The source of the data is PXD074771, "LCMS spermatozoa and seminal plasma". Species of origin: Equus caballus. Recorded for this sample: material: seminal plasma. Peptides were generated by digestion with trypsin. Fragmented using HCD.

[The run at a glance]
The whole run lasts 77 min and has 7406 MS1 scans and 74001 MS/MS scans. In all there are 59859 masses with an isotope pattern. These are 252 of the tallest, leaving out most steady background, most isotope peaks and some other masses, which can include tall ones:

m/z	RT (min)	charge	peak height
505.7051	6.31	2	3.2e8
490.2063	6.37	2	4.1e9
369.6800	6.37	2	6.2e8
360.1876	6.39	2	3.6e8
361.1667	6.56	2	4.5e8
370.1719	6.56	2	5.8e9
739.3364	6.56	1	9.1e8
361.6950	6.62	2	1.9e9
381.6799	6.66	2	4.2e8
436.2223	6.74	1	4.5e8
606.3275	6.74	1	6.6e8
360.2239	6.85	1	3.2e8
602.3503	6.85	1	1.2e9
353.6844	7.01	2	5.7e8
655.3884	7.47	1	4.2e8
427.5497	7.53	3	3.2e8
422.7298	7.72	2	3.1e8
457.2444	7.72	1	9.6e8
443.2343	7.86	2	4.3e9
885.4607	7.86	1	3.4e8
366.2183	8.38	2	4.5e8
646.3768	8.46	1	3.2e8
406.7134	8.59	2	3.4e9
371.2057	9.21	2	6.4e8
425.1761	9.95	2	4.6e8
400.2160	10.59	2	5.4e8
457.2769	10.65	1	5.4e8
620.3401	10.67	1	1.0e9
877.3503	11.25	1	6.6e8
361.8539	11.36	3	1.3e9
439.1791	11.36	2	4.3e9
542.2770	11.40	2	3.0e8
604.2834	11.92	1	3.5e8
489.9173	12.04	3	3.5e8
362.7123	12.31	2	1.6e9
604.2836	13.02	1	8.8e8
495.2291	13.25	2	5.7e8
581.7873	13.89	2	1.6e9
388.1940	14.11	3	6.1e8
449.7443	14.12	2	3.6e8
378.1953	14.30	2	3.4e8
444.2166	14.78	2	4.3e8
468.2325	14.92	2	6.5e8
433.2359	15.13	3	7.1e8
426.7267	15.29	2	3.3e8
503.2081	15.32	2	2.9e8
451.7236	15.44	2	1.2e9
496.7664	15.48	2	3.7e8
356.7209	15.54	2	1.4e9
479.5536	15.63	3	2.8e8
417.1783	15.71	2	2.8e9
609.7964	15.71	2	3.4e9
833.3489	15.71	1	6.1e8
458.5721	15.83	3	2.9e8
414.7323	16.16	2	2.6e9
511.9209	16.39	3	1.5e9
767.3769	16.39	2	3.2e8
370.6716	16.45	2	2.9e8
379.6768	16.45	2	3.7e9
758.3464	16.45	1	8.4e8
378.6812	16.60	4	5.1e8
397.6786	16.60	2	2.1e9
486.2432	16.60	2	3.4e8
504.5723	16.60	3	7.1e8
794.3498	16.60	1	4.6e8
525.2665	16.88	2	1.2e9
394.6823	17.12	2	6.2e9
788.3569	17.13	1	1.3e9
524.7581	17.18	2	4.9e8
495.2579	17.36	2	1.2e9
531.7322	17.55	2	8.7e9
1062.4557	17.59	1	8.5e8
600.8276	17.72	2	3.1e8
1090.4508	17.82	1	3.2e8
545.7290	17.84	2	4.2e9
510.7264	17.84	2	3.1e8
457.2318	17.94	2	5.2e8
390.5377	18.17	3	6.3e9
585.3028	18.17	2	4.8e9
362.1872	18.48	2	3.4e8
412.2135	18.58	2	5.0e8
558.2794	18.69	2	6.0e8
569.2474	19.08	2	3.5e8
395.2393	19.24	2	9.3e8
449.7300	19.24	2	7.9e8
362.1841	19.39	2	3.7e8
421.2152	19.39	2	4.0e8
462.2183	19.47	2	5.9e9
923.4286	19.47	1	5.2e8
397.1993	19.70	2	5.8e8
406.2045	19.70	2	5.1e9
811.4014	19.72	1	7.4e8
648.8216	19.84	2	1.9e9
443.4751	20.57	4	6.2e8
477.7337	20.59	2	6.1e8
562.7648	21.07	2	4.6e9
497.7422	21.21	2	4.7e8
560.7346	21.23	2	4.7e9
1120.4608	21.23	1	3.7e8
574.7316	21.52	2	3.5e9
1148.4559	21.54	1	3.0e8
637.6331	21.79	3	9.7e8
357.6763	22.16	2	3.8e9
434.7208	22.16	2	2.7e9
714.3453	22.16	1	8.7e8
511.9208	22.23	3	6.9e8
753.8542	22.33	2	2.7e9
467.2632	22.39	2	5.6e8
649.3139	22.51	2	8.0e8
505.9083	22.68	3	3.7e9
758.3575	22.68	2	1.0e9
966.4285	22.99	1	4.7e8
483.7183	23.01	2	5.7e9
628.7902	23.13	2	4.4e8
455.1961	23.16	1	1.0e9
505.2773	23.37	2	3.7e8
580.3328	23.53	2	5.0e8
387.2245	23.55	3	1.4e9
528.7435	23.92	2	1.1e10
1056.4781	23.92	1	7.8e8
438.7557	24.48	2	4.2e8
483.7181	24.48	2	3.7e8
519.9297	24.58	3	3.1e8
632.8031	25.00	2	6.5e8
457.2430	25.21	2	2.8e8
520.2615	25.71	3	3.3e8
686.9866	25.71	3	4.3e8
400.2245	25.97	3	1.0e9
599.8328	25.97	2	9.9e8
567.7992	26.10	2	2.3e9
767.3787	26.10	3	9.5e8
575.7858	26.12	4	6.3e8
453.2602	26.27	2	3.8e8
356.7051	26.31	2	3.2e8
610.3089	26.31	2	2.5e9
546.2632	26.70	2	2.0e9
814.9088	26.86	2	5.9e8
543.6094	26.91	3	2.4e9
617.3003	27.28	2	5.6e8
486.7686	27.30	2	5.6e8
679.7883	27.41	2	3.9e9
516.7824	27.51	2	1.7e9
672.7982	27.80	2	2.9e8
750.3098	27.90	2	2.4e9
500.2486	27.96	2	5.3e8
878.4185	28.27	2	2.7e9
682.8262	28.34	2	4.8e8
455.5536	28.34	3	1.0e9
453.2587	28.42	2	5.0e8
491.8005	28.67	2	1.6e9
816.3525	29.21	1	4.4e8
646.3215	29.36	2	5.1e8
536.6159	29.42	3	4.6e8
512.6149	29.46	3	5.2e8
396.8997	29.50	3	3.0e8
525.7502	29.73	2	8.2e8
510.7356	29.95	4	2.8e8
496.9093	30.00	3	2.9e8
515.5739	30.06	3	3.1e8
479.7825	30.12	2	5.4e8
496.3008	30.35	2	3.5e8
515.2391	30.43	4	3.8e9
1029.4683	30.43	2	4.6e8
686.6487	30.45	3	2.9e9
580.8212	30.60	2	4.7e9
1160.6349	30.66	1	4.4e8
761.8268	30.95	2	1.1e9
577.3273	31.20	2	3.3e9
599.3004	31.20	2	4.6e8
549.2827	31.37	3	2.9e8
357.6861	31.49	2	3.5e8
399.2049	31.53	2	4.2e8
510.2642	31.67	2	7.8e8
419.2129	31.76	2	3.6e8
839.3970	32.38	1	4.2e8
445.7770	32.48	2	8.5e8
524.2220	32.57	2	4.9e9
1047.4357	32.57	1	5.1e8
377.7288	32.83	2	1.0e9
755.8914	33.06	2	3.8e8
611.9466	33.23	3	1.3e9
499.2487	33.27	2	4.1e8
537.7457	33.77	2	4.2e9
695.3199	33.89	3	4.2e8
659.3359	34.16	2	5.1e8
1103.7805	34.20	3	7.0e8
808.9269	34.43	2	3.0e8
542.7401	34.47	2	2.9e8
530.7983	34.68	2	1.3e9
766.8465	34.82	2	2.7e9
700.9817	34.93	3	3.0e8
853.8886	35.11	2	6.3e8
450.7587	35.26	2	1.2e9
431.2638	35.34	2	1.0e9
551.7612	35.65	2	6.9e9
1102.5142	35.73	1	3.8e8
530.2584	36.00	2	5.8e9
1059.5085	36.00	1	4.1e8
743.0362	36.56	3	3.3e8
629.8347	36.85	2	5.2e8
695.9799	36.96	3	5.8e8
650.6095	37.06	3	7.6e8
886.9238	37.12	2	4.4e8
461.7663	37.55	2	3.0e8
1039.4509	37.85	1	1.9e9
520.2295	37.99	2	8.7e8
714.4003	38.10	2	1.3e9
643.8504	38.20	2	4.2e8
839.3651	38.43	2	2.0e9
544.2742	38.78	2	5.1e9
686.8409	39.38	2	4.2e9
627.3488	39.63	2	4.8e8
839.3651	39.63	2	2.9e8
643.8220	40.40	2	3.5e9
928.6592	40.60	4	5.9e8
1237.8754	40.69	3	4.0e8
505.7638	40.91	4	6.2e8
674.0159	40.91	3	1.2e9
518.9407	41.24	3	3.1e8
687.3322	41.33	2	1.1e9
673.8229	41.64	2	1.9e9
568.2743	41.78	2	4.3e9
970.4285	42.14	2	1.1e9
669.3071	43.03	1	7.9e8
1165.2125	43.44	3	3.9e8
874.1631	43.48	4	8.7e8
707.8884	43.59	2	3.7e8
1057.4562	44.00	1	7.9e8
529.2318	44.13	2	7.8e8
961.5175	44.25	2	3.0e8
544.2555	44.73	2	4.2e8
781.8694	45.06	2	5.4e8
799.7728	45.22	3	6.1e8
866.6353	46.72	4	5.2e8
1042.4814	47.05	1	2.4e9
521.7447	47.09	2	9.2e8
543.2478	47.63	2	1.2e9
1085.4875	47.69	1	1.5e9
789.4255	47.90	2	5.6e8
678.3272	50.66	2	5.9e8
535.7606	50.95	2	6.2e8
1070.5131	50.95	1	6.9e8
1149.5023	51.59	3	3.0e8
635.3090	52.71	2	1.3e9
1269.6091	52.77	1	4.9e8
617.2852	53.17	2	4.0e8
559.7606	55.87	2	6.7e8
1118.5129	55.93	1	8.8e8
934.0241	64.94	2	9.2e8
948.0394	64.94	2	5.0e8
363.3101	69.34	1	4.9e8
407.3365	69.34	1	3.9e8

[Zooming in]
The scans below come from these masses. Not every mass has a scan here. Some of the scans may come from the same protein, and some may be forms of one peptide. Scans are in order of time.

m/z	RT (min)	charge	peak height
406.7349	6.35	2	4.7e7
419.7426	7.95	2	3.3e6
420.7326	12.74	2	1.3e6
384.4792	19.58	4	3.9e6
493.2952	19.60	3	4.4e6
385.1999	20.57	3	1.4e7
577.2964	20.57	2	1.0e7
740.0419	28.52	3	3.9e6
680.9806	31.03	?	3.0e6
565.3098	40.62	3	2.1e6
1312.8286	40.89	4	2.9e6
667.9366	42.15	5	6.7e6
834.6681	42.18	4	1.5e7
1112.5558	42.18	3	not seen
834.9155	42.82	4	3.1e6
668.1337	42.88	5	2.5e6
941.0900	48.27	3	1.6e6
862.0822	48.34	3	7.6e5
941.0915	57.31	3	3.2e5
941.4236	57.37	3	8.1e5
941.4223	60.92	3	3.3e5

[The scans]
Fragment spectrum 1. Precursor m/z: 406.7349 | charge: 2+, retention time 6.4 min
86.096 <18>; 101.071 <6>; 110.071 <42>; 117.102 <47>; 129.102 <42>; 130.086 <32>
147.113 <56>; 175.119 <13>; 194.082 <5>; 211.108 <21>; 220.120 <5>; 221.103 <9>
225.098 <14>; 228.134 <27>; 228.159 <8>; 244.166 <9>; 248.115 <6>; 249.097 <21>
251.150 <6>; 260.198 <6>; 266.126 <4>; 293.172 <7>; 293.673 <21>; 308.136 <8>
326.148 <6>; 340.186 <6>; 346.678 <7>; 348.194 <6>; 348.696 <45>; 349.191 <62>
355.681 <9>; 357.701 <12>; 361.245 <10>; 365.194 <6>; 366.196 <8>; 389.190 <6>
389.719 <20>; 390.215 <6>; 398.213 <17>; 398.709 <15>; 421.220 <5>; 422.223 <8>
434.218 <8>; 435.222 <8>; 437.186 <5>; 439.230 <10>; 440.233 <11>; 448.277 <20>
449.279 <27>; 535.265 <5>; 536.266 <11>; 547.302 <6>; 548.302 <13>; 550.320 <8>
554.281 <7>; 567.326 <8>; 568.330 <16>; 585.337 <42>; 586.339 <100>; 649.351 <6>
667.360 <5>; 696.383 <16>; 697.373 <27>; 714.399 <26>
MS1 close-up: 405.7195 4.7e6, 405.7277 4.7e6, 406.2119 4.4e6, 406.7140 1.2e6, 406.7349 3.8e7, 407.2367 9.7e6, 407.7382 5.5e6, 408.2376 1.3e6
What each peak is: 147.11 = y1 +K; 260.20 = y2 +L; 361.25 = y3 +T; 448.28 = y4 +S; 585.34 = y5 +H; 293.17 = y5++; 228.13 = b2 +VQ; 365.19 = b3 +H; 129.10 = y1-H2O; 130.09 = y1-NH3; 567.33 = y5-H2O; 348.19 = y6-H2O++; 211.11 = b2-NH3; 434.22 = b4-H2O; 535.27 = b5-H2O; 308.14 = internal HST-H2O; 326.15 = internal HST; 439.23 = internal HSTL; 86.10 = immonium L/I; 101.07 = immonium Q; 110.07 = immonium H
Best candidate: VQHSTLK
Assignment confidence: 99%
Protein: Beta-2-microglobulin (B2M, P30441)

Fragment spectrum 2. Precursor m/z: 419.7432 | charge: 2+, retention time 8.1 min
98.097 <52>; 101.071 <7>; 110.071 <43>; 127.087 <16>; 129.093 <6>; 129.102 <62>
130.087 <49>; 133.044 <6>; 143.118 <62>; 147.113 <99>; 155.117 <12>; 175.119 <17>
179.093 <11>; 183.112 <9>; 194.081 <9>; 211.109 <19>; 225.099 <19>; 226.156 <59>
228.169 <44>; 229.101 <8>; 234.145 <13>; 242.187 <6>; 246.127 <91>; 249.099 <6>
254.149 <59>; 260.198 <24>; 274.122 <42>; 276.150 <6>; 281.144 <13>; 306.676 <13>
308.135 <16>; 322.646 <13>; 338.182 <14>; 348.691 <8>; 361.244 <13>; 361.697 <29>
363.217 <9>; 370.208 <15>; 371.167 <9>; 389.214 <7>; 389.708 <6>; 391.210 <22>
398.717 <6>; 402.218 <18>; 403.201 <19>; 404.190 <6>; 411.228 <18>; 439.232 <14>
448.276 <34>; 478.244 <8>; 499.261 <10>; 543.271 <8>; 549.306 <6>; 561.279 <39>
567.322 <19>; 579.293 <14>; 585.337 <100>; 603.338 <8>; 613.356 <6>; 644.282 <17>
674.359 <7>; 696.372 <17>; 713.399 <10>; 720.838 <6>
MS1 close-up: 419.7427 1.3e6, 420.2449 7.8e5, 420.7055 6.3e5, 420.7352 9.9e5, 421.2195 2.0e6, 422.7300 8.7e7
Compared with scan 1, this peptide measures about 26.02 Da heavier. Shared peaks include scan 1's y1, y2, y3, y4 and y5. Moved by the same mass: scan 1's b2 to 254.15, b3 to 391.21.
What each peak is: 147.11 = y1 +K; 260.20 = y2 +L; 361.24 = y3 +T; 448.28 = y4 +S; 585.34 = y5 +H; 713.40 = y6 +Q; 254.15 = b2 +[Delta:H(2)C(2)]-VQ; 391.21 = b3 +H; 478.24 = b4 +S; 579.29 = b5 +T; 129.10 = y1-H2O; 130.09 = y1-NH3; 242.19 = y2-H2O; 567.32 = y5-H2O; 696.37 = y6-NH3; 348.69 = y6-NH3++; 561.28 = b5-H2O; 281.14 = b5-H2O++; 674.36 = b6-H2O; 338.18 = b6-NH3++; 98.10 = a1; 226.16 = a2; 363.22 = a3; 411.23 = parent-NH3++; 225.10 = internal HS; 439.23 = internal HSTL; 101.07 = immonium Q; 110.07 = immonium H
Best candidate: [Delta:H(2)C(2)]-VQHSTLK
Assignment confidence: 90%
Protein: Beta-2-microglobulin (B2M, P30441)

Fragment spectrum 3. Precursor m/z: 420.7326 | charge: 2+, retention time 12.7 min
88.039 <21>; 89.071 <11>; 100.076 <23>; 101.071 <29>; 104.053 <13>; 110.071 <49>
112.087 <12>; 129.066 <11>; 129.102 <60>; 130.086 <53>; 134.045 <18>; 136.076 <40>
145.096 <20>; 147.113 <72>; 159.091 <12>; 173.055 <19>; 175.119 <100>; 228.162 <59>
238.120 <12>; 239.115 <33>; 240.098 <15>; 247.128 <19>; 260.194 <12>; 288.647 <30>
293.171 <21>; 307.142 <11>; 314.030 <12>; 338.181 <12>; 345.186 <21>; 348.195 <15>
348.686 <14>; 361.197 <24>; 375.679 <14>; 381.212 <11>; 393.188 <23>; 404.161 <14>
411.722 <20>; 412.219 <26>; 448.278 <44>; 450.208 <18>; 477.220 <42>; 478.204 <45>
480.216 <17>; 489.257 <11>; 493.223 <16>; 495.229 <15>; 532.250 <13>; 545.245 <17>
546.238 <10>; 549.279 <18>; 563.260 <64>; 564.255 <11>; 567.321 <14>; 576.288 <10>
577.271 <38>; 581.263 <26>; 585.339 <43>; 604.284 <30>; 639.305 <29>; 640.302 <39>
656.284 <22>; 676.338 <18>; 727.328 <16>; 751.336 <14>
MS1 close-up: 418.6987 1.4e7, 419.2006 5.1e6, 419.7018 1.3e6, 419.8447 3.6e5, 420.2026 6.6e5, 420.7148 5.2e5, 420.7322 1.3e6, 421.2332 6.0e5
Compared with scan 1, the neutral mass is about 28.00 Da heavier. Shared peaks include scan 1's y1, y2, y4, y5 and y5++. Shifted by that mass: scan 1's b3 to 393.19.
What each peak is: 147.11 = y1 +K; 260.19 = y2 +L; 448.28 = y4 +ST; 585.34 = y5 +H; 293.17 = y5++; 393.19 = b3 +[Formyl]-VQH; 480.22 = b4 +S; 581.26 = b5 +T; 129.10 = y1-H2O; 130.09 = y1-NH3; 567.32 = y5-H2O; 348.20 = y6-H2O++; 348.69 = y6-NH3++; 238.12 = b2-H2O; 563.26 = b5-H2O; 676.34 = b6-H2O; 100.08 = a1; 411.72 = parent-H2O++; 412.22 = parent-NH3++; 101.07 = immonium Q; 110.07 = immonium H
Best candidate: [Formyl]-VQHSTLK
Assignment confidence: 85%
Close rivals: something unlisted (confidence 15%)
Protein: Beta-2-microglobulin (B2M, P30441)

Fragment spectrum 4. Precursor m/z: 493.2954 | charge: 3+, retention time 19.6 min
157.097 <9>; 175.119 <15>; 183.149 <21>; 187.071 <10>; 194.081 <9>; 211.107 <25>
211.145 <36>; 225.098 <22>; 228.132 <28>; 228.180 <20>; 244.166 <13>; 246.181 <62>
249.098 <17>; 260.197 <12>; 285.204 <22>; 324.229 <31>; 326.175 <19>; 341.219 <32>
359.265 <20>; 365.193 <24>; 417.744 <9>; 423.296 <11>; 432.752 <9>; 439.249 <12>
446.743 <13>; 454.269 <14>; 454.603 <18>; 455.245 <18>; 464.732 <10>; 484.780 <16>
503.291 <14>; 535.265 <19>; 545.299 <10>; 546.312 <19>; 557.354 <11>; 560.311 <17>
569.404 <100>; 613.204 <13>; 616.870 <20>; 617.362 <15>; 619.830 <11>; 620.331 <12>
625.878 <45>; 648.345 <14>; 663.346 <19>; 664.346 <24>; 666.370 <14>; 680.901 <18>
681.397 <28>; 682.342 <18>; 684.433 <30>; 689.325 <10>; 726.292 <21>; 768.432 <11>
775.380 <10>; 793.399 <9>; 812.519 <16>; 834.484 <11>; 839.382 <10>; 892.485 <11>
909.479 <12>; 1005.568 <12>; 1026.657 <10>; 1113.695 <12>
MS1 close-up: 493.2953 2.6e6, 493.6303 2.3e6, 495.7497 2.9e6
Against scan 1, the neutral mass is about 665.41 Da heavier. The peaks in common include scan 1's b2 and b3. Moved by the same mass, divided by the ion's charge: that scan's y1 to 812.52 (y7 here), y3 to 1026.66 (y9 here), y4 to 1113.70 (y10 here), y5++ to 625.88 (y11++ here).
What each peak is: 246.18 = y2 +VK; 359.27 = y3 +I; 569.40 = y5 +PL; 285.20 = y5++; 684.43 = y6 +D; 812.52 = y7 +K; 1026.66 = y9 +TL; 1113.70 = y10 +S; 557.35 = y10++; 625.88 = y11++ +H; 228.13 = b2 +VQ; 365.19 = b3 +H; 909.48 = b8; 455.25 = b8++; 560.31 = b10++ +PL; 616.87 = y11-H2O++; 617.36 = y11-NH3++; 680.90 = y12-H2O++; 681.40 = y12-NH3++; 211.11 = b2-NH3; 535.27 = b5-H2O; 648.35 = b6-H2O; 183.15 = internal PL-CO; 211.15 = internal PL; 225.10 = internal HS; 324.23 = internal PLI; 423.30 = internal PLIV; 454.27 = internal LKDP
Best candidate: VQHSTLKDPLIVK
Assignment confidence: 99%
Protein: Beta-2-microglobulin (B2M, P30441)

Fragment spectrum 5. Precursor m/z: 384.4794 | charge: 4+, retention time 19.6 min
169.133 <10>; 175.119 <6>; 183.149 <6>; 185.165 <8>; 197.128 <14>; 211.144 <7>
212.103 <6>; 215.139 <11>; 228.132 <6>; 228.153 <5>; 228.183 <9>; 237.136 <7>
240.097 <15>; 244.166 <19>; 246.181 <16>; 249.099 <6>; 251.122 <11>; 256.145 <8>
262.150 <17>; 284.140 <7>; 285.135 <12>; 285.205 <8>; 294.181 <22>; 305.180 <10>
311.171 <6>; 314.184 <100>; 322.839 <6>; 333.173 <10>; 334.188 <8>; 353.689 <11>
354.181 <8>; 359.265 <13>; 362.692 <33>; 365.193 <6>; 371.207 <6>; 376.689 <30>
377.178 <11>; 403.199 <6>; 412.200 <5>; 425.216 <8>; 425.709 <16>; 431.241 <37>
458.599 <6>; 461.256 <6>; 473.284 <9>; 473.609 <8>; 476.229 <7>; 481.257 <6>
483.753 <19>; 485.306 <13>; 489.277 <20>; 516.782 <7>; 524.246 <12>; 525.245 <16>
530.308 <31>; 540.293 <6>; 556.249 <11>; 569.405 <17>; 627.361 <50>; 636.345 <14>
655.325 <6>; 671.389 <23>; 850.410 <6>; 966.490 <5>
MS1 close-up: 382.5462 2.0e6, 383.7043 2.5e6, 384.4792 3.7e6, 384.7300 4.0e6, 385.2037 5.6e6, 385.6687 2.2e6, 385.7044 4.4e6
What each peak is: 246.18 = y2 +VK; 359.27 = y3 +I; 569.41 = y5 +PL; 285.21 = y5++; 228.13 = b2 +VQ; 365.19 = b3 +H; 966.49 = b8; 483.75 = b8++; 322.84 = b8+++
Best candidate: VQHSTLK[Carbamidomethyl]DPLIVK
Assignment confidence: 35%
Close rivals: something unlisted (confidence 65%)
Protein: Beta-2-microglobulin (B2M, P30441), if the peptide is right

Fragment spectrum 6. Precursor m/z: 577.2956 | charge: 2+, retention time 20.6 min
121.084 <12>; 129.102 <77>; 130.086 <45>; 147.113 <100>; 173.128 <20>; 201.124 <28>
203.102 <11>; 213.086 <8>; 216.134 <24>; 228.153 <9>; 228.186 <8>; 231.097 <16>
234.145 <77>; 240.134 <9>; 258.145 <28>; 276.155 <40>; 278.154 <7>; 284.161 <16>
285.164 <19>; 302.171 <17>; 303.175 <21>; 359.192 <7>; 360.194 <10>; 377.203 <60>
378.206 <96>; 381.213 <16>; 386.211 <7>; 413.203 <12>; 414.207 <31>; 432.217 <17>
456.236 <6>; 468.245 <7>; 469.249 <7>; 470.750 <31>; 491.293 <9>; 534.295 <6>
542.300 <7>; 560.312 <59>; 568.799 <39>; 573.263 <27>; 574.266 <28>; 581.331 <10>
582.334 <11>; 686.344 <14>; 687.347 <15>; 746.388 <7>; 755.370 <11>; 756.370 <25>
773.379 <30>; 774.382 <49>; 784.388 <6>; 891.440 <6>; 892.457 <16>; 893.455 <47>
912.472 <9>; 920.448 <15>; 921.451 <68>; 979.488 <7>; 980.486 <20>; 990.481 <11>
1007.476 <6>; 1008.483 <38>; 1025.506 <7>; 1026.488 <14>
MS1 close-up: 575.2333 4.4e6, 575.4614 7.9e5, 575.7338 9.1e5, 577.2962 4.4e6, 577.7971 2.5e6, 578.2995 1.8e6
What each peak is: 147.11 = y1 +K; 234.15 = y2 +S; 381.21 = y3 +F; 468.25 = y4 +S; 581.33 = y5 +L; 573.26 = b5; 686.34 = b6 +L; 773.38 = b7 +S; 920.45 = b8 +F; 1007.48 = b9 +S; 129.10 = y1-H2O; 130.09 = y1-NH3; 216.13 = y2-H2O; 755.37 = b7-H2O; 892.46 = a8; 979.49 = a9
Best candidate: VDRSDLSFSK
Assignment confidence: 99%
Protein: Beta-2-microglobulin (B2M, P30441)

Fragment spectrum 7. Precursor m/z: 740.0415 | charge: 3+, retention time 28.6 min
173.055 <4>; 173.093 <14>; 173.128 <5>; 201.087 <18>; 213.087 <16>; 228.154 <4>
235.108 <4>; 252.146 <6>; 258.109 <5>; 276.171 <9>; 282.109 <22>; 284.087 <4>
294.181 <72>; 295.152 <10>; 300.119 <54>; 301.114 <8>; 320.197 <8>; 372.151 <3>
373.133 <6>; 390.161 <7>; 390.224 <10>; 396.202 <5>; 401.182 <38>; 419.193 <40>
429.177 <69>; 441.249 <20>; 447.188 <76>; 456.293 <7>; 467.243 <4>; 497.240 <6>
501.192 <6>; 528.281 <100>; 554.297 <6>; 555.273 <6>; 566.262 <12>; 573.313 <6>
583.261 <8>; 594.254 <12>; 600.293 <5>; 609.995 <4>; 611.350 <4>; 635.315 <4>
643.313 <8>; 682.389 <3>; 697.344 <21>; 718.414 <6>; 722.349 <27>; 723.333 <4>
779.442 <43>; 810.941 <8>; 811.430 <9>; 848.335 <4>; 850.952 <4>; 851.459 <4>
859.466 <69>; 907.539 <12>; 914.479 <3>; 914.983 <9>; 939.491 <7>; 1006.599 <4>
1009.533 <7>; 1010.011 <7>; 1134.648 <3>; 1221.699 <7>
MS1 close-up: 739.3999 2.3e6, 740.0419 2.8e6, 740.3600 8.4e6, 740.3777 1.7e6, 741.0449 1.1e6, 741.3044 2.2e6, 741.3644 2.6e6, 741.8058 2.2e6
What each peak is: 456.29 = y4; 682.39 = y6 +PE; 779.44 = y7 +P; 390.22 = y7++; 907.54 = y8 +K; 1006.60 = y9 +V; 1221.70 = y11 +SQ; 611.35 = y11++; 810.94 = y15++; 859.47 = y16++ +P; 201.09 = b2 +AE; 258.11 = b3 +G; 373.13 = b4 +D; 501.19 = b5 +Q; 850.95 = y16-NH3++; 914.48 = y17-H2O++; 914.98 = y17-NH3++; 173.09 = a2; 301.11 = internal GDQ; 497.24 = internal PGENV; 851.46 = y16-NH3++ M+1
Best candidate: AEGDQPGENVSQVKPPEAPLR
Assignment confidence: 99%
Protein: Interferon alpha inducible protein 27 like 2 (F6R3J6)

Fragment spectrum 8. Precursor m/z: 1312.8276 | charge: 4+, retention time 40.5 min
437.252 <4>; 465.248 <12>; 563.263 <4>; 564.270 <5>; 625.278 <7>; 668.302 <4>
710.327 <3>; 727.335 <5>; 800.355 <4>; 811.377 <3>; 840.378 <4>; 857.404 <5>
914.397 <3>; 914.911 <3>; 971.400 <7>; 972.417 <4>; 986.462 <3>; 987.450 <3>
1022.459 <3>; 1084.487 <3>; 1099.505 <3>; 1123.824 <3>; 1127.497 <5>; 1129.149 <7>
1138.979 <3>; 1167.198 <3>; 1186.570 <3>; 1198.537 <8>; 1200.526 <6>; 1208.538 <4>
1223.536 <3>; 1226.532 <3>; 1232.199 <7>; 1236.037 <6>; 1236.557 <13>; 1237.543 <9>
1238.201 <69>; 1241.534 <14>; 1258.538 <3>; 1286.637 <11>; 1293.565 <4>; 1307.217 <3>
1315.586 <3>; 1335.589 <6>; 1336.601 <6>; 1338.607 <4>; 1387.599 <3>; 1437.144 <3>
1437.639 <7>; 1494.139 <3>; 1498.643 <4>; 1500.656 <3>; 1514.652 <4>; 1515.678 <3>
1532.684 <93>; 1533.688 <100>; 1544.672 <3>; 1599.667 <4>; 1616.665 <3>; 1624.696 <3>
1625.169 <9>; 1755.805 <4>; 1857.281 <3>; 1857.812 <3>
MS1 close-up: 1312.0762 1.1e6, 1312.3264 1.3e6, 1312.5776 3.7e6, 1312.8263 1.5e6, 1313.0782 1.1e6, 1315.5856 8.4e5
What each peak is: nothing assigned
Best candidate: no reliable match

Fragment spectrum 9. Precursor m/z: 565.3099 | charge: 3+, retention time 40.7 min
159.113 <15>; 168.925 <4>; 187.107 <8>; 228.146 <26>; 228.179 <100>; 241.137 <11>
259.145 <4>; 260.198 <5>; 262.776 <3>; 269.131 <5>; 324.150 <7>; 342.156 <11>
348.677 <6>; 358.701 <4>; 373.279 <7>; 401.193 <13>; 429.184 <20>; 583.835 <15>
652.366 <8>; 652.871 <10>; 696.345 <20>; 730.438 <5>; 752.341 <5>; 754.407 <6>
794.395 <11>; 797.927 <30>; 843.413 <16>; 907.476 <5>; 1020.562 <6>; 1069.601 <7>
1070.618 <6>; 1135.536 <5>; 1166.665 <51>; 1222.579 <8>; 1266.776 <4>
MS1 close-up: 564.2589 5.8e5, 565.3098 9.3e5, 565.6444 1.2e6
What each peak is: 260.20 = y2 +LK; 373.28 = y3 +L; 730.44 = y6 +EID; 1069.60 = y9 +PEI; 1166.67 = y10 +P; 583.84 = y10++; 652.37 = y11++ +H; 754.41 = y13++ +GF; 797.93 = y14++ +S; 187.11 = b2 +VS; 159.11 = a2; 342.16 = internal GFH; 429.18 = internal SGFH; 652.87 = y11++ M+1
Best candidate: VSGFHPPEIEIDLLK
Assignment confidence: 99%
Protein: Beta-2-microglobulin (B2M, P30441)

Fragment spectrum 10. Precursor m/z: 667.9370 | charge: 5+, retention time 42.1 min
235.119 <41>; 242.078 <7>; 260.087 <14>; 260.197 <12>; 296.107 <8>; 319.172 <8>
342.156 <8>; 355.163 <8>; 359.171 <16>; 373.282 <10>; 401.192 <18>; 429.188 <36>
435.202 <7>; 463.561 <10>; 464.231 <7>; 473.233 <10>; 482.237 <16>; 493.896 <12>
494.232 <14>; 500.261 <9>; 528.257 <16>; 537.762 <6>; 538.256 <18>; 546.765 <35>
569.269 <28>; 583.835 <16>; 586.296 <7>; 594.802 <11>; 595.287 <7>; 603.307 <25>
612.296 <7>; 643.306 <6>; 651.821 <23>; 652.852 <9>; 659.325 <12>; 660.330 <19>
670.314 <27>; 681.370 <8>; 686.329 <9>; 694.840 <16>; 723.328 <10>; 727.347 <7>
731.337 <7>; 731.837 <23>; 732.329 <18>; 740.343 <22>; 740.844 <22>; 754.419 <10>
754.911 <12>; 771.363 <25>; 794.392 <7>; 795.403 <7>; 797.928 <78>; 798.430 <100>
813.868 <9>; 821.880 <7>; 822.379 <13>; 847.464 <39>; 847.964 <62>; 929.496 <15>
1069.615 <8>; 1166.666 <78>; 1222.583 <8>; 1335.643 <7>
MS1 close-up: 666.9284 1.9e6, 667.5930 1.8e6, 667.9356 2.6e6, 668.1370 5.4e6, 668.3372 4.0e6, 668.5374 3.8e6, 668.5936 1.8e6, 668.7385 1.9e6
Against scan 9, this peptide measures about 1641.74 Da heavier. Shared peaks include scan 9's y2, y3, y9, y10, y10++, y13++ and y14++.
What each peak is: 260.20 = y2 +LK; 373.28 = y3 +L; 1069.62 = y9; 1166.67 = y10 +P; 583.84 = y10++; 754.42 = y13++ +GFH; 797.93 = y14++ +S; 847.46 = y15++ +V; 235.12 = b2 +HP; 435.20 = b4 +AE; 473.23 = b9++; 546.77 = b10++ +F; 603.31 = b11++ +L; 660.33 = b12++ +N; 740.34 = b13++ +C[Carbamidomethyl]; 493.90 = b13+++; 821.88 = b14++ +Y; 359.17 = b7-NH3++; 464.23 = b9-H2O++; 537.76 = b10-H2O++; 538.26 = b10-NH3++; 651.82 = b12-NH3++; 731.34 = b13-H2O++; 731.84 = b13-NH3++; 342.16 = internal GFH; 429.19 = internal SGFH; 586.30 = internal PNFLN; 494.23 = b13+++ M+1; 740.84 = b13++ M+1; 798.43 = y14++ M+1; 822.38 = b14++ M+1; 847.96 = y15++ M+1
Best candidate: HPAENGKPNFLNC[Carbamidomethyl]YVSGFHPPEIEIDLLK
Assignment confidence: 99%
Protein: Beta-2-microglobulin (B2M, P30441)

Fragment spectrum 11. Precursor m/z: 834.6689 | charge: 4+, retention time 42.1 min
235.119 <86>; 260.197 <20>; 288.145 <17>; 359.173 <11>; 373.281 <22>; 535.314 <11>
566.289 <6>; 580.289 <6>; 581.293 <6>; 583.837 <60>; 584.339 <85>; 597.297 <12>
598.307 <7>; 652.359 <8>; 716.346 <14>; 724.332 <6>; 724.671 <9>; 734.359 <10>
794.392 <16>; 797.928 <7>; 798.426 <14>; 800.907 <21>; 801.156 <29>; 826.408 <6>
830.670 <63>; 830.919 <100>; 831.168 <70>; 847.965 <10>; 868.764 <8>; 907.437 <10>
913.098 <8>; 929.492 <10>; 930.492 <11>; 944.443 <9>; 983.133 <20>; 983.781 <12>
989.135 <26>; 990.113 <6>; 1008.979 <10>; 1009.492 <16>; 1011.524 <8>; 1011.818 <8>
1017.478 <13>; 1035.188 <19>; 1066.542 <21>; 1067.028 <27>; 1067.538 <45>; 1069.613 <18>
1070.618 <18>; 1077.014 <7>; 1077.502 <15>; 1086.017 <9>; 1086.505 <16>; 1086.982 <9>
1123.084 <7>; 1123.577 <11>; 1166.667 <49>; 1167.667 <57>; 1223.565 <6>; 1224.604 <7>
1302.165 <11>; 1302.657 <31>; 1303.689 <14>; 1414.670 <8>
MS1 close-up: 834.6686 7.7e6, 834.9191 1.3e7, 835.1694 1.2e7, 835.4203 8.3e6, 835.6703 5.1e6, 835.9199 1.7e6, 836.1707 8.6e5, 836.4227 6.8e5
The same neutral mass as scan 10, at another charge and at about the same time. Shared peaks include that scan's b2, y2, y3, y9, y10, y10++ and y14++.
What each peak is: 260.20 = y2 +LK; 373.28 = y3 +L; 1069.61 = y9; 535.31 = y9++; 1166.67 = y10 +P; 583.84 = y10++; 797.93 = y14++; 235.12 = b2 +HP; 734.36 = b7; 288.15 = b3-H2O; 716.35 = b7-H2O; 359.17 = b7-NH3++; 597.30 = internal PAENGK; 584.34 = y10++ M+1; 1070.62 = y9 M+1; 1167.67 = y10 M+1
Best candidate: HPAENGKPNFLNC[Carbamidomethyl]YVSGFHPPEIEIDLLK
Assignment confidence: 90%
Protein: Beta-2-microglobulin (B2M, P30441)

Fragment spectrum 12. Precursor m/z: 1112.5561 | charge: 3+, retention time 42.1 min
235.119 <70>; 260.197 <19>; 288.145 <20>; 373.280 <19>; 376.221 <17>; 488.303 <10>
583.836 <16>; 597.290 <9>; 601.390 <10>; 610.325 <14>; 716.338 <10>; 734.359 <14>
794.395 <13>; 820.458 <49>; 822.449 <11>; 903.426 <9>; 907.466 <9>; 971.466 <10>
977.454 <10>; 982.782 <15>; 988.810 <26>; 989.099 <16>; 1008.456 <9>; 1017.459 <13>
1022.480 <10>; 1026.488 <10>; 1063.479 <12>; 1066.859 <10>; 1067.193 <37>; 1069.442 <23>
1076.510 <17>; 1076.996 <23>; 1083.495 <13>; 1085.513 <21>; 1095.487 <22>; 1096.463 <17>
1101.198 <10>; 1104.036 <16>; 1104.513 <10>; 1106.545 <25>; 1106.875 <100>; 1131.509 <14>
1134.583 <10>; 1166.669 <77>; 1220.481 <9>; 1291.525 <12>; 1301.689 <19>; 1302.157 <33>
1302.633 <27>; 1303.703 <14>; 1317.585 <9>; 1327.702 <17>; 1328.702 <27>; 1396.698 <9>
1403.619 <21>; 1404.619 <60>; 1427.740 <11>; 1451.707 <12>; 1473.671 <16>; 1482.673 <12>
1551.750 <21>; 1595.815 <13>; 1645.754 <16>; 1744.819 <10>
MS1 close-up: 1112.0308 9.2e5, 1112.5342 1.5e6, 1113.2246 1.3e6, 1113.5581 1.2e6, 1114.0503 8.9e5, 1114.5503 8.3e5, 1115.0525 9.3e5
The same neutral mass as scan 11, at another charge and at about the same time. Recurring here: that scan's b2, b7, y2, y3, y10 and y10++.
What each peak is: 260.20 = y2 +LK; 373.28 = y3 +L; 488.30 = y4 +D; 601.39 = y5 +I; 1166.67 = y10; 583.84 = y10++; 235.12 = b2 +HP; 734.36 = b7; 1085.51 = b19++; 288.15 = b3-H2O; 716.34 = b7-H2O; 1302.63 = b12-NH3; 1008.46 = b18-NH3++; 1077.00 = b19-NH3++; 1473.67 = b26-NH3++; 1106.55 = parent-H2O+++; 1106.88 = parent-NH3+++
Best candidate: HPAENGKPNFLNC[Carbamidomethyl]YVSGFHPPEIEIDLLK
Assignment confidence: 90%
Protein: Beta-2-microglobulin (B2M, P30441)

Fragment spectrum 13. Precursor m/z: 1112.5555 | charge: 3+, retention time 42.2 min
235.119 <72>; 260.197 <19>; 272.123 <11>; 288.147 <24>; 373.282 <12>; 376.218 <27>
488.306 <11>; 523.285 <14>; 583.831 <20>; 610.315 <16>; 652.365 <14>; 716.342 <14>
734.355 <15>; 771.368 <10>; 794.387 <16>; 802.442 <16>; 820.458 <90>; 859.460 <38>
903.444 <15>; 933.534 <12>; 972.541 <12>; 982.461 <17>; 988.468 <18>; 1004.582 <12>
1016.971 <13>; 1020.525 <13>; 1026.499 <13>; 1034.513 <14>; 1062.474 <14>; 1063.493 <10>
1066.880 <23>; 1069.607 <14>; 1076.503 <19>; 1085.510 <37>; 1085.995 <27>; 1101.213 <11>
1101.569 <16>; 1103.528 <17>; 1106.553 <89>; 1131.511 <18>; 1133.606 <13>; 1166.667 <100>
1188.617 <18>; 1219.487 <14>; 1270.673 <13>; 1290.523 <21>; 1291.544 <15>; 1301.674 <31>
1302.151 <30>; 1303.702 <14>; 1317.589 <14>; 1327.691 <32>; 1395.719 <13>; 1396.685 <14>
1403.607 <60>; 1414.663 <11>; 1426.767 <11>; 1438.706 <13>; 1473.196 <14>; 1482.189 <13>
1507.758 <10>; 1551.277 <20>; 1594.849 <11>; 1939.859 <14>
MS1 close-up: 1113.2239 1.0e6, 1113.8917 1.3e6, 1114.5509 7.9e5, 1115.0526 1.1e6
Same precursor as scan 12 and at about the same time. The peaks in common include scan 12's b2, b7, b19++, y2, y3, y4, y10 and y10++.
What each peak is: 260.20 = y2 +LK; 373.28 = y3 +L; 488.31 = y4 +D; 1069.61 = y9; 1166.67 = y10 +P; 583.83 = y10++; 652.37 = y11++ +H; 1594.85 = y14 +SGF; 1301.67 = y22++; 1551.28 = y27++; 1034.51 = y27+++; 235.12 = b2 +HP; 734.36 = b7; 1016.97 = b18++; 1085.51 = b19++ +H; 1482.19 = b26++; 288.15 = b3-H2O; 716.34 = b7-H2O; 1076.50 = b19-H2O++; 1473.20 = b26-H2O++; 1106.55 = parent-H2O+++
Best candidate: HPAENGKPNFLNC[Carbamidomethyl]YVSGFHPPEIEIDLLK
Assignment confidence: 90%
Protein: Beta-2-microglobulin (B2M, P30441)

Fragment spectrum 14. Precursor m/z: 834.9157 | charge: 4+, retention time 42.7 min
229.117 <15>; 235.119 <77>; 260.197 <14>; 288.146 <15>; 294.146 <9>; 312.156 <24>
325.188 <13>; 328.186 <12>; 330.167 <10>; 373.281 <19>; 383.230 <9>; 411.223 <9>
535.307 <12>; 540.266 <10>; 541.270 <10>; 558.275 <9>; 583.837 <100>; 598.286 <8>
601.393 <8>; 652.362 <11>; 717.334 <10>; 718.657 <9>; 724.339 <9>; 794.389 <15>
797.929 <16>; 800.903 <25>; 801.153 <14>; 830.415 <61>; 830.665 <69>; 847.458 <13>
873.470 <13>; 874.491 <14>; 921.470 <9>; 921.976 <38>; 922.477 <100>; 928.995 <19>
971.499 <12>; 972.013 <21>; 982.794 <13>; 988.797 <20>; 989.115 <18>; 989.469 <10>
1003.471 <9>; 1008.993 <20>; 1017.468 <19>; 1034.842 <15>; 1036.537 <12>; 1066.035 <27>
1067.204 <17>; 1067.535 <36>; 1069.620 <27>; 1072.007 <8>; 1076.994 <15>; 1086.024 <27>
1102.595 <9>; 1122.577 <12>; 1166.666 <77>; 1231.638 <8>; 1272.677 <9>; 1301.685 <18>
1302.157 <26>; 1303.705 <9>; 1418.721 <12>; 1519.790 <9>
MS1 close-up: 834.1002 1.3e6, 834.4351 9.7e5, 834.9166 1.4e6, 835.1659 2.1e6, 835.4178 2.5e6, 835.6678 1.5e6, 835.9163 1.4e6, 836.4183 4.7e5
Against scan 10, the neutral mass is about 0.99 Da heavier. The peaks in common include that scan's b2, y2, y3, y9, y10, y10++, y14++ and y15++.
What each peak is: 260.20 = y2 +LK; 373.28 = y3 +L; 601.39 = y5 +ID; 1069.62 = y9; 535.31 = y9++; 1166.67 = y10 +P; 583.84 = y10++; 1303.71 = y11 +H; 652.36 = y11++; 797.93 = y14++ +SGF; 847.46 = y15++ +V; 929.00 = y16++ +Y; 1008.99 = y17++ +C[Carbamidomethyl]; 1066.04 = y18++ +N; 1122.58 = y19++ +L; 1034.84 = y27+++; 1067.20 = y28+++ +P; 235.12 = b2 +HP; 1017.47 = b18++; 724.34 = b19+++ +H; 988.80 = b26+++; 288.15 = b3-H2O; 717.33 = b7-H2O; 1076.99 = b19-H2O++; 830.42 = parent-H2O++++; 830.67 = parent-NH3++++; 229.12 = internal ID; 598.29 = internal PAEN[Deamidated]GK; 1067.54 = y28+++ M+1
Best candidate: HPAEN[Deamidated]GKPNFLNC[Carbamidomethyl]YVSGFHPPEIEIDLLK
Assignment confidence: 85%
Close rivals: HPAENGKPN[Deamidated]FLNC[Carbamidomethyl]YVSGFHPPEIEIDLLK (confidence 15%)
Localization is not certain.
Protein: Beta-2-microglobulin (B2M, P30441)

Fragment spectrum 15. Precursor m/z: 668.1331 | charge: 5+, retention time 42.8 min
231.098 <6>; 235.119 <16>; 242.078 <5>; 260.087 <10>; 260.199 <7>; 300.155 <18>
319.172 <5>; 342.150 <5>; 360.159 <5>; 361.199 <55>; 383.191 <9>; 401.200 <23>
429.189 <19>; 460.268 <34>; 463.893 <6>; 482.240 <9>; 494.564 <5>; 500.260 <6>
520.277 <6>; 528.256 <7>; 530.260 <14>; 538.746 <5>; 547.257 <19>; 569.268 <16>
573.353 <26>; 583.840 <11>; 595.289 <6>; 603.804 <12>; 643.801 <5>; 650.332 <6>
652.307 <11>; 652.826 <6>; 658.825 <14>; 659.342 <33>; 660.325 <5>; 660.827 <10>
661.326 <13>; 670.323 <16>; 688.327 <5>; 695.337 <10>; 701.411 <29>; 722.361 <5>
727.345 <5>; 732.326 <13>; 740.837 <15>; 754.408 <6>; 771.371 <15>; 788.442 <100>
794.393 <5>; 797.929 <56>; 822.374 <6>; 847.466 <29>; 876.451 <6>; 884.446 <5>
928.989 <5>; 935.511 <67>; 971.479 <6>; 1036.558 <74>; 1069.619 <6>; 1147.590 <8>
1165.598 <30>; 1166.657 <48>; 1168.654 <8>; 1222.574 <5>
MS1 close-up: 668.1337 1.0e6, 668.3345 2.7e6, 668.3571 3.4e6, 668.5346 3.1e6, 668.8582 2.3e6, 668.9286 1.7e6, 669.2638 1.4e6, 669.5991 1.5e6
Same neutral mass as scan 14, at another charge and at about the same time. Shared peaks include that scan's b2, y2, y9, y10, y10++, y14++, y15++ and y16++.
What each peak is: 260.20 = y2 +LK; 1069.62 = y9; 1166.66 = y10 +P; 583.84 = y10++; 754.41 = y13++ +GFH; 797.93 = y14++ +S; 847.47 = y15++ +V; 928.99 = y16++ +Y; 235.12 = b2 +HP; 547.26 = b10++; 603.80 = b11++ +L; 660.83 = b12++ +N; 740.84 = b13++ +C[Carbamidomethyl]; 822.37 = b14++ +Y; 538.75 = b10-NH3++; 595.29 = b11-NH3++; 652.31 = b12-NH3++; 732.33 = b13-NH3++; 429.19 = internal SGFH; 661.33 = b12++ M+1
Best candidate: HPAEN[Deamidated]GKPNFLNC[Carbamidomethyl]YVSGFHPPEIEIDLLK
Assignment confidence: 70%
Close rivals: HPAENGKPN[Deamidated]FLNC[Carbamidomethyl]YVSGFHPPEIEIDLLK (confidence 10%); something unlisted (confidence 20%)
Localization is not certain.
Protein: Beta-2-microglobulin (B2M, P30441), if the peptide is right

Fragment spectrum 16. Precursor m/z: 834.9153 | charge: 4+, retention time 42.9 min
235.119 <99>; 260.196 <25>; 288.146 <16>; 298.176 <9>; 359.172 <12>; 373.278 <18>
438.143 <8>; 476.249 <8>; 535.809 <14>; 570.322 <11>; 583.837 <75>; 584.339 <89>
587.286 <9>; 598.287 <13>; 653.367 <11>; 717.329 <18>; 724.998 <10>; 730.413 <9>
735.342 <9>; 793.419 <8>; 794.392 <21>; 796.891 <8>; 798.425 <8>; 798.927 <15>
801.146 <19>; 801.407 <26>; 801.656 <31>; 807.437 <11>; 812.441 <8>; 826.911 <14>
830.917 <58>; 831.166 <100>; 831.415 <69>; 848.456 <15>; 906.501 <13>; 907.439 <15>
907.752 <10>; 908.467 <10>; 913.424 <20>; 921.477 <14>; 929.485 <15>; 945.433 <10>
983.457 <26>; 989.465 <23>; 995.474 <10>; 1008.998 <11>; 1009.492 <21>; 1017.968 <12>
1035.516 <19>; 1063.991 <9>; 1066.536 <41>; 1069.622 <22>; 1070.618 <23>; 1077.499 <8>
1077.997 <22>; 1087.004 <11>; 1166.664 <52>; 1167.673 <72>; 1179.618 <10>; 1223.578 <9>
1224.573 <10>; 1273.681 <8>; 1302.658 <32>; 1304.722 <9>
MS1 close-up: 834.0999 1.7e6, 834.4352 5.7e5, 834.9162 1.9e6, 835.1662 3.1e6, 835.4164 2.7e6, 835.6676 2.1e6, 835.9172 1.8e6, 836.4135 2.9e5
The same precursor as scan 14 and at about the same time. Recurring here: scan 14's b2, y2, y3, y9, y10, y10++ and y17++.
What each peak is: 260.20 = y2 +LK; 373.28 = y3 +L; 1069.62 = y9; 1166.66 = y10 +P; 583.84 = y10++; 1009.00 = y17++; 235.12 = b2 +HP; 735.34 = b7; 288.15 = b3-H2O; 717.33 = b7-H2O; 359.17 = b7-H2O++; 438.14 = internal NC[Carbamidomethyl]Y; 598.29 = internal PAEN[Deamidated]GK; 584.34 = y10++ M+1; 1009.49 = y17++ M+1; 1070.62 = y9 M+1; 1167.67 = y10 M+1
Best candidate: HPAEN[Deamidated]GKPNFLNC[Carbamidomethyl]YVSGFHPPEIEIDLLK
Assignment confidence: 70%
Close rivals: something unlisted (confidence 30%)
Protein: Beta-2-microglobulin (B2M, P30441), if the peptide is right

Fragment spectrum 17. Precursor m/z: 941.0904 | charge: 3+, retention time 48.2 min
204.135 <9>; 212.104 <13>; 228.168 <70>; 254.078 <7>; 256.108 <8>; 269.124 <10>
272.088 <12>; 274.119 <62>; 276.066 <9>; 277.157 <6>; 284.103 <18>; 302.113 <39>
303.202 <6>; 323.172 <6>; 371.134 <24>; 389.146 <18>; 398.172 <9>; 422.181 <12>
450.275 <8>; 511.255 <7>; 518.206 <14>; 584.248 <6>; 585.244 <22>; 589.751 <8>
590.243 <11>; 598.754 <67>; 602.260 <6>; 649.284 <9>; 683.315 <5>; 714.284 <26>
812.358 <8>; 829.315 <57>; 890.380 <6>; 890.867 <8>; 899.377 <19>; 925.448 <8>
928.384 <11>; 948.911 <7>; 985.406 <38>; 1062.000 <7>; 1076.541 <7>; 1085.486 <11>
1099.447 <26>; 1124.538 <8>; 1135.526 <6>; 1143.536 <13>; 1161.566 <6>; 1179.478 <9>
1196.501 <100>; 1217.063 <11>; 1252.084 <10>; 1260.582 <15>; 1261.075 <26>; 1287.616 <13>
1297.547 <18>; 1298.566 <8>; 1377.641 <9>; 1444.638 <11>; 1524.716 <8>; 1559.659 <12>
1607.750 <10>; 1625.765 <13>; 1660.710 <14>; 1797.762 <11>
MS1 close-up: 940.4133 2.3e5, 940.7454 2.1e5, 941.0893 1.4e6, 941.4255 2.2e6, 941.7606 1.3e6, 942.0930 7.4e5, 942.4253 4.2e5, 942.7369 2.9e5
What each peak is: 422.18 = y3 +SC[Carbamidomethyl]R; 585.24 = y4 +Y; 714.28 = y5 +E; 829.32 = y6 +D; 928.38 = y7 +V; 985.41 = y8 +G; 1099.45 = y9 +N; 1196.50 = y10 +P; 598.75 = y10++; 1297.55 = y11 +T; 649.28 = y11++; 1444.64 = y12 +F; 1559.66 = y13 +D; 1660.71 = y14 +T; 1797.76 = y15 +H; 899.38 = y15++; 948.91 = y16++ +V; 1062.00 = y18++ +LL; 1143.54 = y19++ +Y; 1217.06 = y20++ +F; 1260.58 = y21++ +S; 302.11 = b2 +DW; 389.15 = b3 +S; 812.36 = b6 +FYL; 925.45 = b7 +L; 1161.57 = b9 +VH; 1377.64 = b11 +TD; 1524.72 = b12 +F; 1625.77 = b13 +T; 1179.48 = y10-NH3; 589.75 = y10-H2O++; 590.24 = y10-NH3++; 890.38 = y15-H2O++; 890.87 = y15-NH3++; 1252.08 = y21-NH3++; 284.10 = b2-H2O; 371.13 = b3-H2O; 518.21 = b4-H2O; 1607.75 = b13-H2O; 274.12 = a2; 212.10 = internal PN; 269.12 = internal PNG; 277.16 = internal YL; 398.17 = internal SFY; 511.26 = internal SFYL; 584.25 = internal WSFY; 1261.08 = y21++ M+1
Best candidate: DWSFYLLVHTDFTPNGVDEYSC[Carbamidomethyl]R
Assignment confidence: 99%
Protein: Beta-2-microglobulin (B2M, P30441)

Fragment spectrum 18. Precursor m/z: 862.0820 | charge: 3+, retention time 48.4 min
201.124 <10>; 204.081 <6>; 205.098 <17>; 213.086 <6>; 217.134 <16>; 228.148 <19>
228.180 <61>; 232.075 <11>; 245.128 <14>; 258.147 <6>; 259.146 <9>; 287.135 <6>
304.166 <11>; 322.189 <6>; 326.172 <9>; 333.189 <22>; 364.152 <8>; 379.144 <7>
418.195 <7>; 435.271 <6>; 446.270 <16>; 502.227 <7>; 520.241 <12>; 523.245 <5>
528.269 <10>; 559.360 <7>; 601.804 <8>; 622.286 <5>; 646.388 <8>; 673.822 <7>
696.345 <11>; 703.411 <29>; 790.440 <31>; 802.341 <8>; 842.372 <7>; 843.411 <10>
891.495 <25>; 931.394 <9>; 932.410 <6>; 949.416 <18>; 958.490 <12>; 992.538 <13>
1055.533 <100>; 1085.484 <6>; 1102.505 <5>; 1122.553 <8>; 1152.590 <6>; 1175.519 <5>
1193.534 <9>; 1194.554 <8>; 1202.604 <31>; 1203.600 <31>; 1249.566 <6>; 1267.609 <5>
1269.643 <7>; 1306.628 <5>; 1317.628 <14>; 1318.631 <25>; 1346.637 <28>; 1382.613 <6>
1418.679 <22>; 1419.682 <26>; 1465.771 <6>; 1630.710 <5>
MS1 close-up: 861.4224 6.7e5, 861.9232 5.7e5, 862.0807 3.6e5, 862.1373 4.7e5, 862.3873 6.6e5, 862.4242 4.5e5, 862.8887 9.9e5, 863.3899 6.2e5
What each peak is: nothing assigned
Best candidate: no confident match

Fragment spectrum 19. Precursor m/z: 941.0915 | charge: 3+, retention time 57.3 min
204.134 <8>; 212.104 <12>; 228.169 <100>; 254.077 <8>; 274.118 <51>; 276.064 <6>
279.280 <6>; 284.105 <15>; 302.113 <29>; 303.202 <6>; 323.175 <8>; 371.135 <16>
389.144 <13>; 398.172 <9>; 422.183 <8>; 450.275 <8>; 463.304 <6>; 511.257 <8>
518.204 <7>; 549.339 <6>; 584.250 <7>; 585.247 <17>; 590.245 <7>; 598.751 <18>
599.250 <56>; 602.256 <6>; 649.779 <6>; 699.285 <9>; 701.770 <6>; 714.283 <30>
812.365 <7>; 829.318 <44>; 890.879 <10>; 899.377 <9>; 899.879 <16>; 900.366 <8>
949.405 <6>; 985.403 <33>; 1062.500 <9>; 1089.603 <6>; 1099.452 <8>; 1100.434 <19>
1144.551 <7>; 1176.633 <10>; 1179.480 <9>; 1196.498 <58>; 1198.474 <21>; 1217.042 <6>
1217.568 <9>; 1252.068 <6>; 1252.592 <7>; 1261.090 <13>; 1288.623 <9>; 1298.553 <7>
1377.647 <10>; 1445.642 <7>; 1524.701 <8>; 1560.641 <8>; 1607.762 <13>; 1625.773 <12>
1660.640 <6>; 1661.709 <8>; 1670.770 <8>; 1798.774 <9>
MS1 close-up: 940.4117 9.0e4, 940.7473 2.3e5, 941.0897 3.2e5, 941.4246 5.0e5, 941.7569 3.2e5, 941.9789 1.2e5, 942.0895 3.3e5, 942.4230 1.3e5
The same precursor as scan 17, but 9 min later. The peaks in common include that scan's y5, y6, y8, y9, y10, y10++, y15++ and y20++.
What each peak is: 422.18 = y3 +SC[Carbamidomethyl]R; 585.25 = y4 +Y; 714.28 = y5 +E; 829.32 = y6 +D; 985.40 = y8 +GV; 1099.45 = y9 +N; 1196.50 = y10 +P; 598.75 = y10++; 899.38 = y15++; 1217.04 = y20++; 302.11 = b2 +DW; 389.14 = b3 +S; 699.29 = b5 +FY; 812.37 = b6 +L; 1377.65 = b11; 1524.70 = b12 +F; 1625.77 = b13 +T; 1179.48 = y10-NH3; 590.25 = y10-NH3++; 890.88 = y15-NH3++; 1252.07 = y21-NH3++; 284.11 = b2-H2O; 371.14 = b3-H2O; 518.20 = b4-H2O; 1607.76 = b13-H2O; 274.12 = a2; 212.10 = internal PN; 398.17 = internal SFY; 463.30 = internal LLVH; 511.26 = internal SFYL; 584.25 = internal WSFY; 899.88 = y15++ M+1
Best candidate: DWSFYLLVHTDFTPNGVDEYSC[Carbamidomethyl]R
Assignment confidence: 99%
Protein: Beta-2-microglobulin (B2M, P30441)

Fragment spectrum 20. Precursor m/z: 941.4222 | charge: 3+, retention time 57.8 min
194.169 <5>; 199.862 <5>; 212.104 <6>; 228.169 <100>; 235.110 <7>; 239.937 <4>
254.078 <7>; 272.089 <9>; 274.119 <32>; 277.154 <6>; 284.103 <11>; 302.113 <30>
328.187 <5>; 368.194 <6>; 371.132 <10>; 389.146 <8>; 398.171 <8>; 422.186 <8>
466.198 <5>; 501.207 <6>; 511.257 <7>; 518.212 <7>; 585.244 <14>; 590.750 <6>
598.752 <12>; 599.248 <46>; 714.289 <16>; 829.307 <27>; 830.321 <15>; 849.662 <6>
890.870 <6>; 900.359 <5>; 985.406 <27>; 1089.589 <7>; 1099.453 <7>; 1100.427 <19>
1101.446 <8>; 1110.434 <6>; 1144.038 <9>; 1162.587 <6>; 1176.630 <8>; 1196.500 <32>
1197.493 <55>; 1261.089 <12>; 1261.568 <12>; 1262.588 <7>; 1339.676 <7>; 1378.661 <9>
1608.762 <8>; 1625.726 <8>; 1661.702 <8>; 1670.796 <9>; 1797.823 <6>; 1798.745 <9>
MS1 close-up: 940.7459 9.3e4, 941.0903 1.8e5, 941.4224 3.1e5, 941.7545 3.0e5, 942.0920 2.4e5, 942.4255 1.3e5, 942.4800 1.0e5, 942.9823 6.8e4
Relative to scan 19, this peptide measures about 0.99 Da heavier. Shared peaks include that scan's b2, b3, y3, y4, y5, y6 and y8. Moved by the same mass, divided by the ion's charge: scan 19's y9 to 1100.43, y10 to 1197.49, y10++ to 599.25.
What each peak is: 422.19 = y3 +SC[Carbamidomethyl]R; 585.24 = y4 +Y; 714.29 = y5 +E; 829.31 = y6 +D; 985.41 = y8 +GV; 1100.43 = y9 +N[Deamidated]; 1197.49 = y10 +P; 599.25 = y10++; 1661.70 = y14; 1798.75 = y15 +H; 1144.04 = y19++; 1261.09 = y21++ +SF; 302.11 = b2 +DW; 389.15 = b3 +S; 890.87 = y15-H2O++; 284.10 = b2-H2O; 371.13 = b3-H2O; 518.21 = b4-H2O; 274.12 = a2; 235.11 = internal SF; 277.15 = internal YL; 398.17 = internal SFY; 511.26 = internal SFYL
Best candidate: DWSFYLLVHTDFTPN[Deamidated]GVDEYSC[Carbamidomethyl]R
Assignment confidence: 95%
Protein: Beta-2-microglobulin (B2M, P30441)

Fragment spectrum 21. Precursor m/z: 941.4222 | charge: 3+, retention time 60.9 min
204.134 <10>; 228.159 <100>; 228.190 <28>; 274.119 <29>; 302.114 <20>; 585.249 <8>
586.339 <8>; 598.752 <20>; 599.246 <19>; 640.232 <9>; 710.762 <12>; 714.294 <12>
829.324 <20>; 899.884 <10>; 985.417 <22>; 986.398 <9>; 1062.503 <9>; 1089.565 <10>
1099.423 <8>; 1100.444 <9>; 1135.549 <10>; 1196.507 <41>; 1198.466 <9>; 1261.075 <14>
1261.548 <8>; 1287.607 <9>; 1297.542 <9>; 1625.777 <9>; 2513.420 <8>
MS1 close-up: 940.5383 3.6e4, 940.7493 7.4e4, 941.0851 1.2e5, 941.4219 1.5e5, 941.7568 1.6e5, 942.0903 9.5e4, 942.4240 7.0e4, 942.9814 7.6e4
The same precursor as scan 20, but 3 min later. The peaks in common include that scan's b2, y4, y5, y6, y8, y9, y10++ and y21++.
What each peak is: 585.25 = y4; 714.29 = y5 +E; 829.32 = y6 +D; 985.42 = y8 +GV; 1100.44 = y9 +N[Deamidated]; 599.25 = y10++ +P; 899.88 = y15++; 1062.50 = y18++ +LLV; 1261.08 = y21++ +SFY; 302.11 = b2 +DW; 1625.78 = b13; 274.12 = a2
Best candidate: DWSFYLLVHTDFTPN[Deamidated]GVDEYSC[Carbamidomethyl]R
Assignment confidence: 50%
Close rivals: something unlisted (confidence 50%)
Protein: Beta-2-microglobulin (B2M, P30441), if the peptide is right

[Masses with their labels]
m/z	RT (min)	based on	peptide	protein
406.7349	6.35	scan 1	VQHSTLK	B2M
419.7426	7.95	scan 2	[Delta:H(2)C(2)]-VQHSTLK	B2M
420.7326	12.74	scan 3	[Formyl]-VQHSTLK	B2M
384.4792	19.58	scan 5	VQHSTLK[Carbamidomethyl]DPLIVK (only a guess)	B2M, if the peptide is right
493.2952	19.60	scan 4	VQHSTLKDPLIVK	B2M
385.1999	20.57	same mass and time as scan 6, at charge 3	VDRSDLSFSK	B2M
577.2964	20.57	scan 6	VDRSDLSFSK	B2M
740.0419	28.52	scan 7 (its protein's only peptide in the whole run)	AEGDQPGENVSQVKPPEAPLR	Interferon alpha inducible protein 27 like 2 (F6R3J6) (rests on one peptide)
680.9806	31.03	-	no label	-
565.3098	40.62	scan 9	VSGFHPPEIEIDLLK	B2M
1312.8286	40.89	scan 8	no label	-
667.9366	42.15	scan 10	HPAENGKPNFLNC[Carbamidomethyl]YVSGFHPPEIEIDLLK	B2M
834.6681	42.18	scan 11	HPAENGKPNFLNC[Carbamidomethyl]YVSGFHPPEIEIDLLK	B2M
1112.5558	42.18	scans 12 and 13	HPAENGKPNFLNC[Carbamidomethyl]YVSGFHPPEIEIDLLK	B2M
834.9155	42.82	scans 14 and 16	HPAEN[Deamidated]GKPNFLNC[Carbamidomethyl]YVSGFHPPEIEIDLLK (site uncertain)	B2M
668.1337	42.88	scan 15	HPAEN[Deamidated]GKPNFLNC[Carbamidomethyl]YVSGFHPPEIEIDLLK (uncertain)	B2M, if the peptide is right
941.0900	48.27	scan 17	DWSFYLLVHTDFTPNGVDEYSC[Carbamidomethyl]R	B2M
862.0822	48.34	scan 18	no label	-
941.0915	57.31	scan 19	DWSFYLLVHTDFTPNGVDEYSC[Carbamidomethyl]R	B2M
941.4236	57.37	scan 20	DWSFYLLVHTDFTPN[Deamidated]GVDEYSC[Carbamidomethyl]R	B2M
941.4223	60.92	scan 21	DWSFYLLVHTDFTPN[Deamidated]GVDEYSC[Carbamidomethyl]R (uncertain)	B2M, if the peptide is right

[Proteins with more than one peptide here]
- Scans 1, 2, 3, 4, 6, 9, 10, 11, 12, 13, 14, 17, 19 and 20: 6 peptides of Beta-2-microglobulin (B2M, P30441). These scans cover residues 33-61 and 68-113 of its 118 residues. Scans 5, 15, 16 and 21 may belong here too.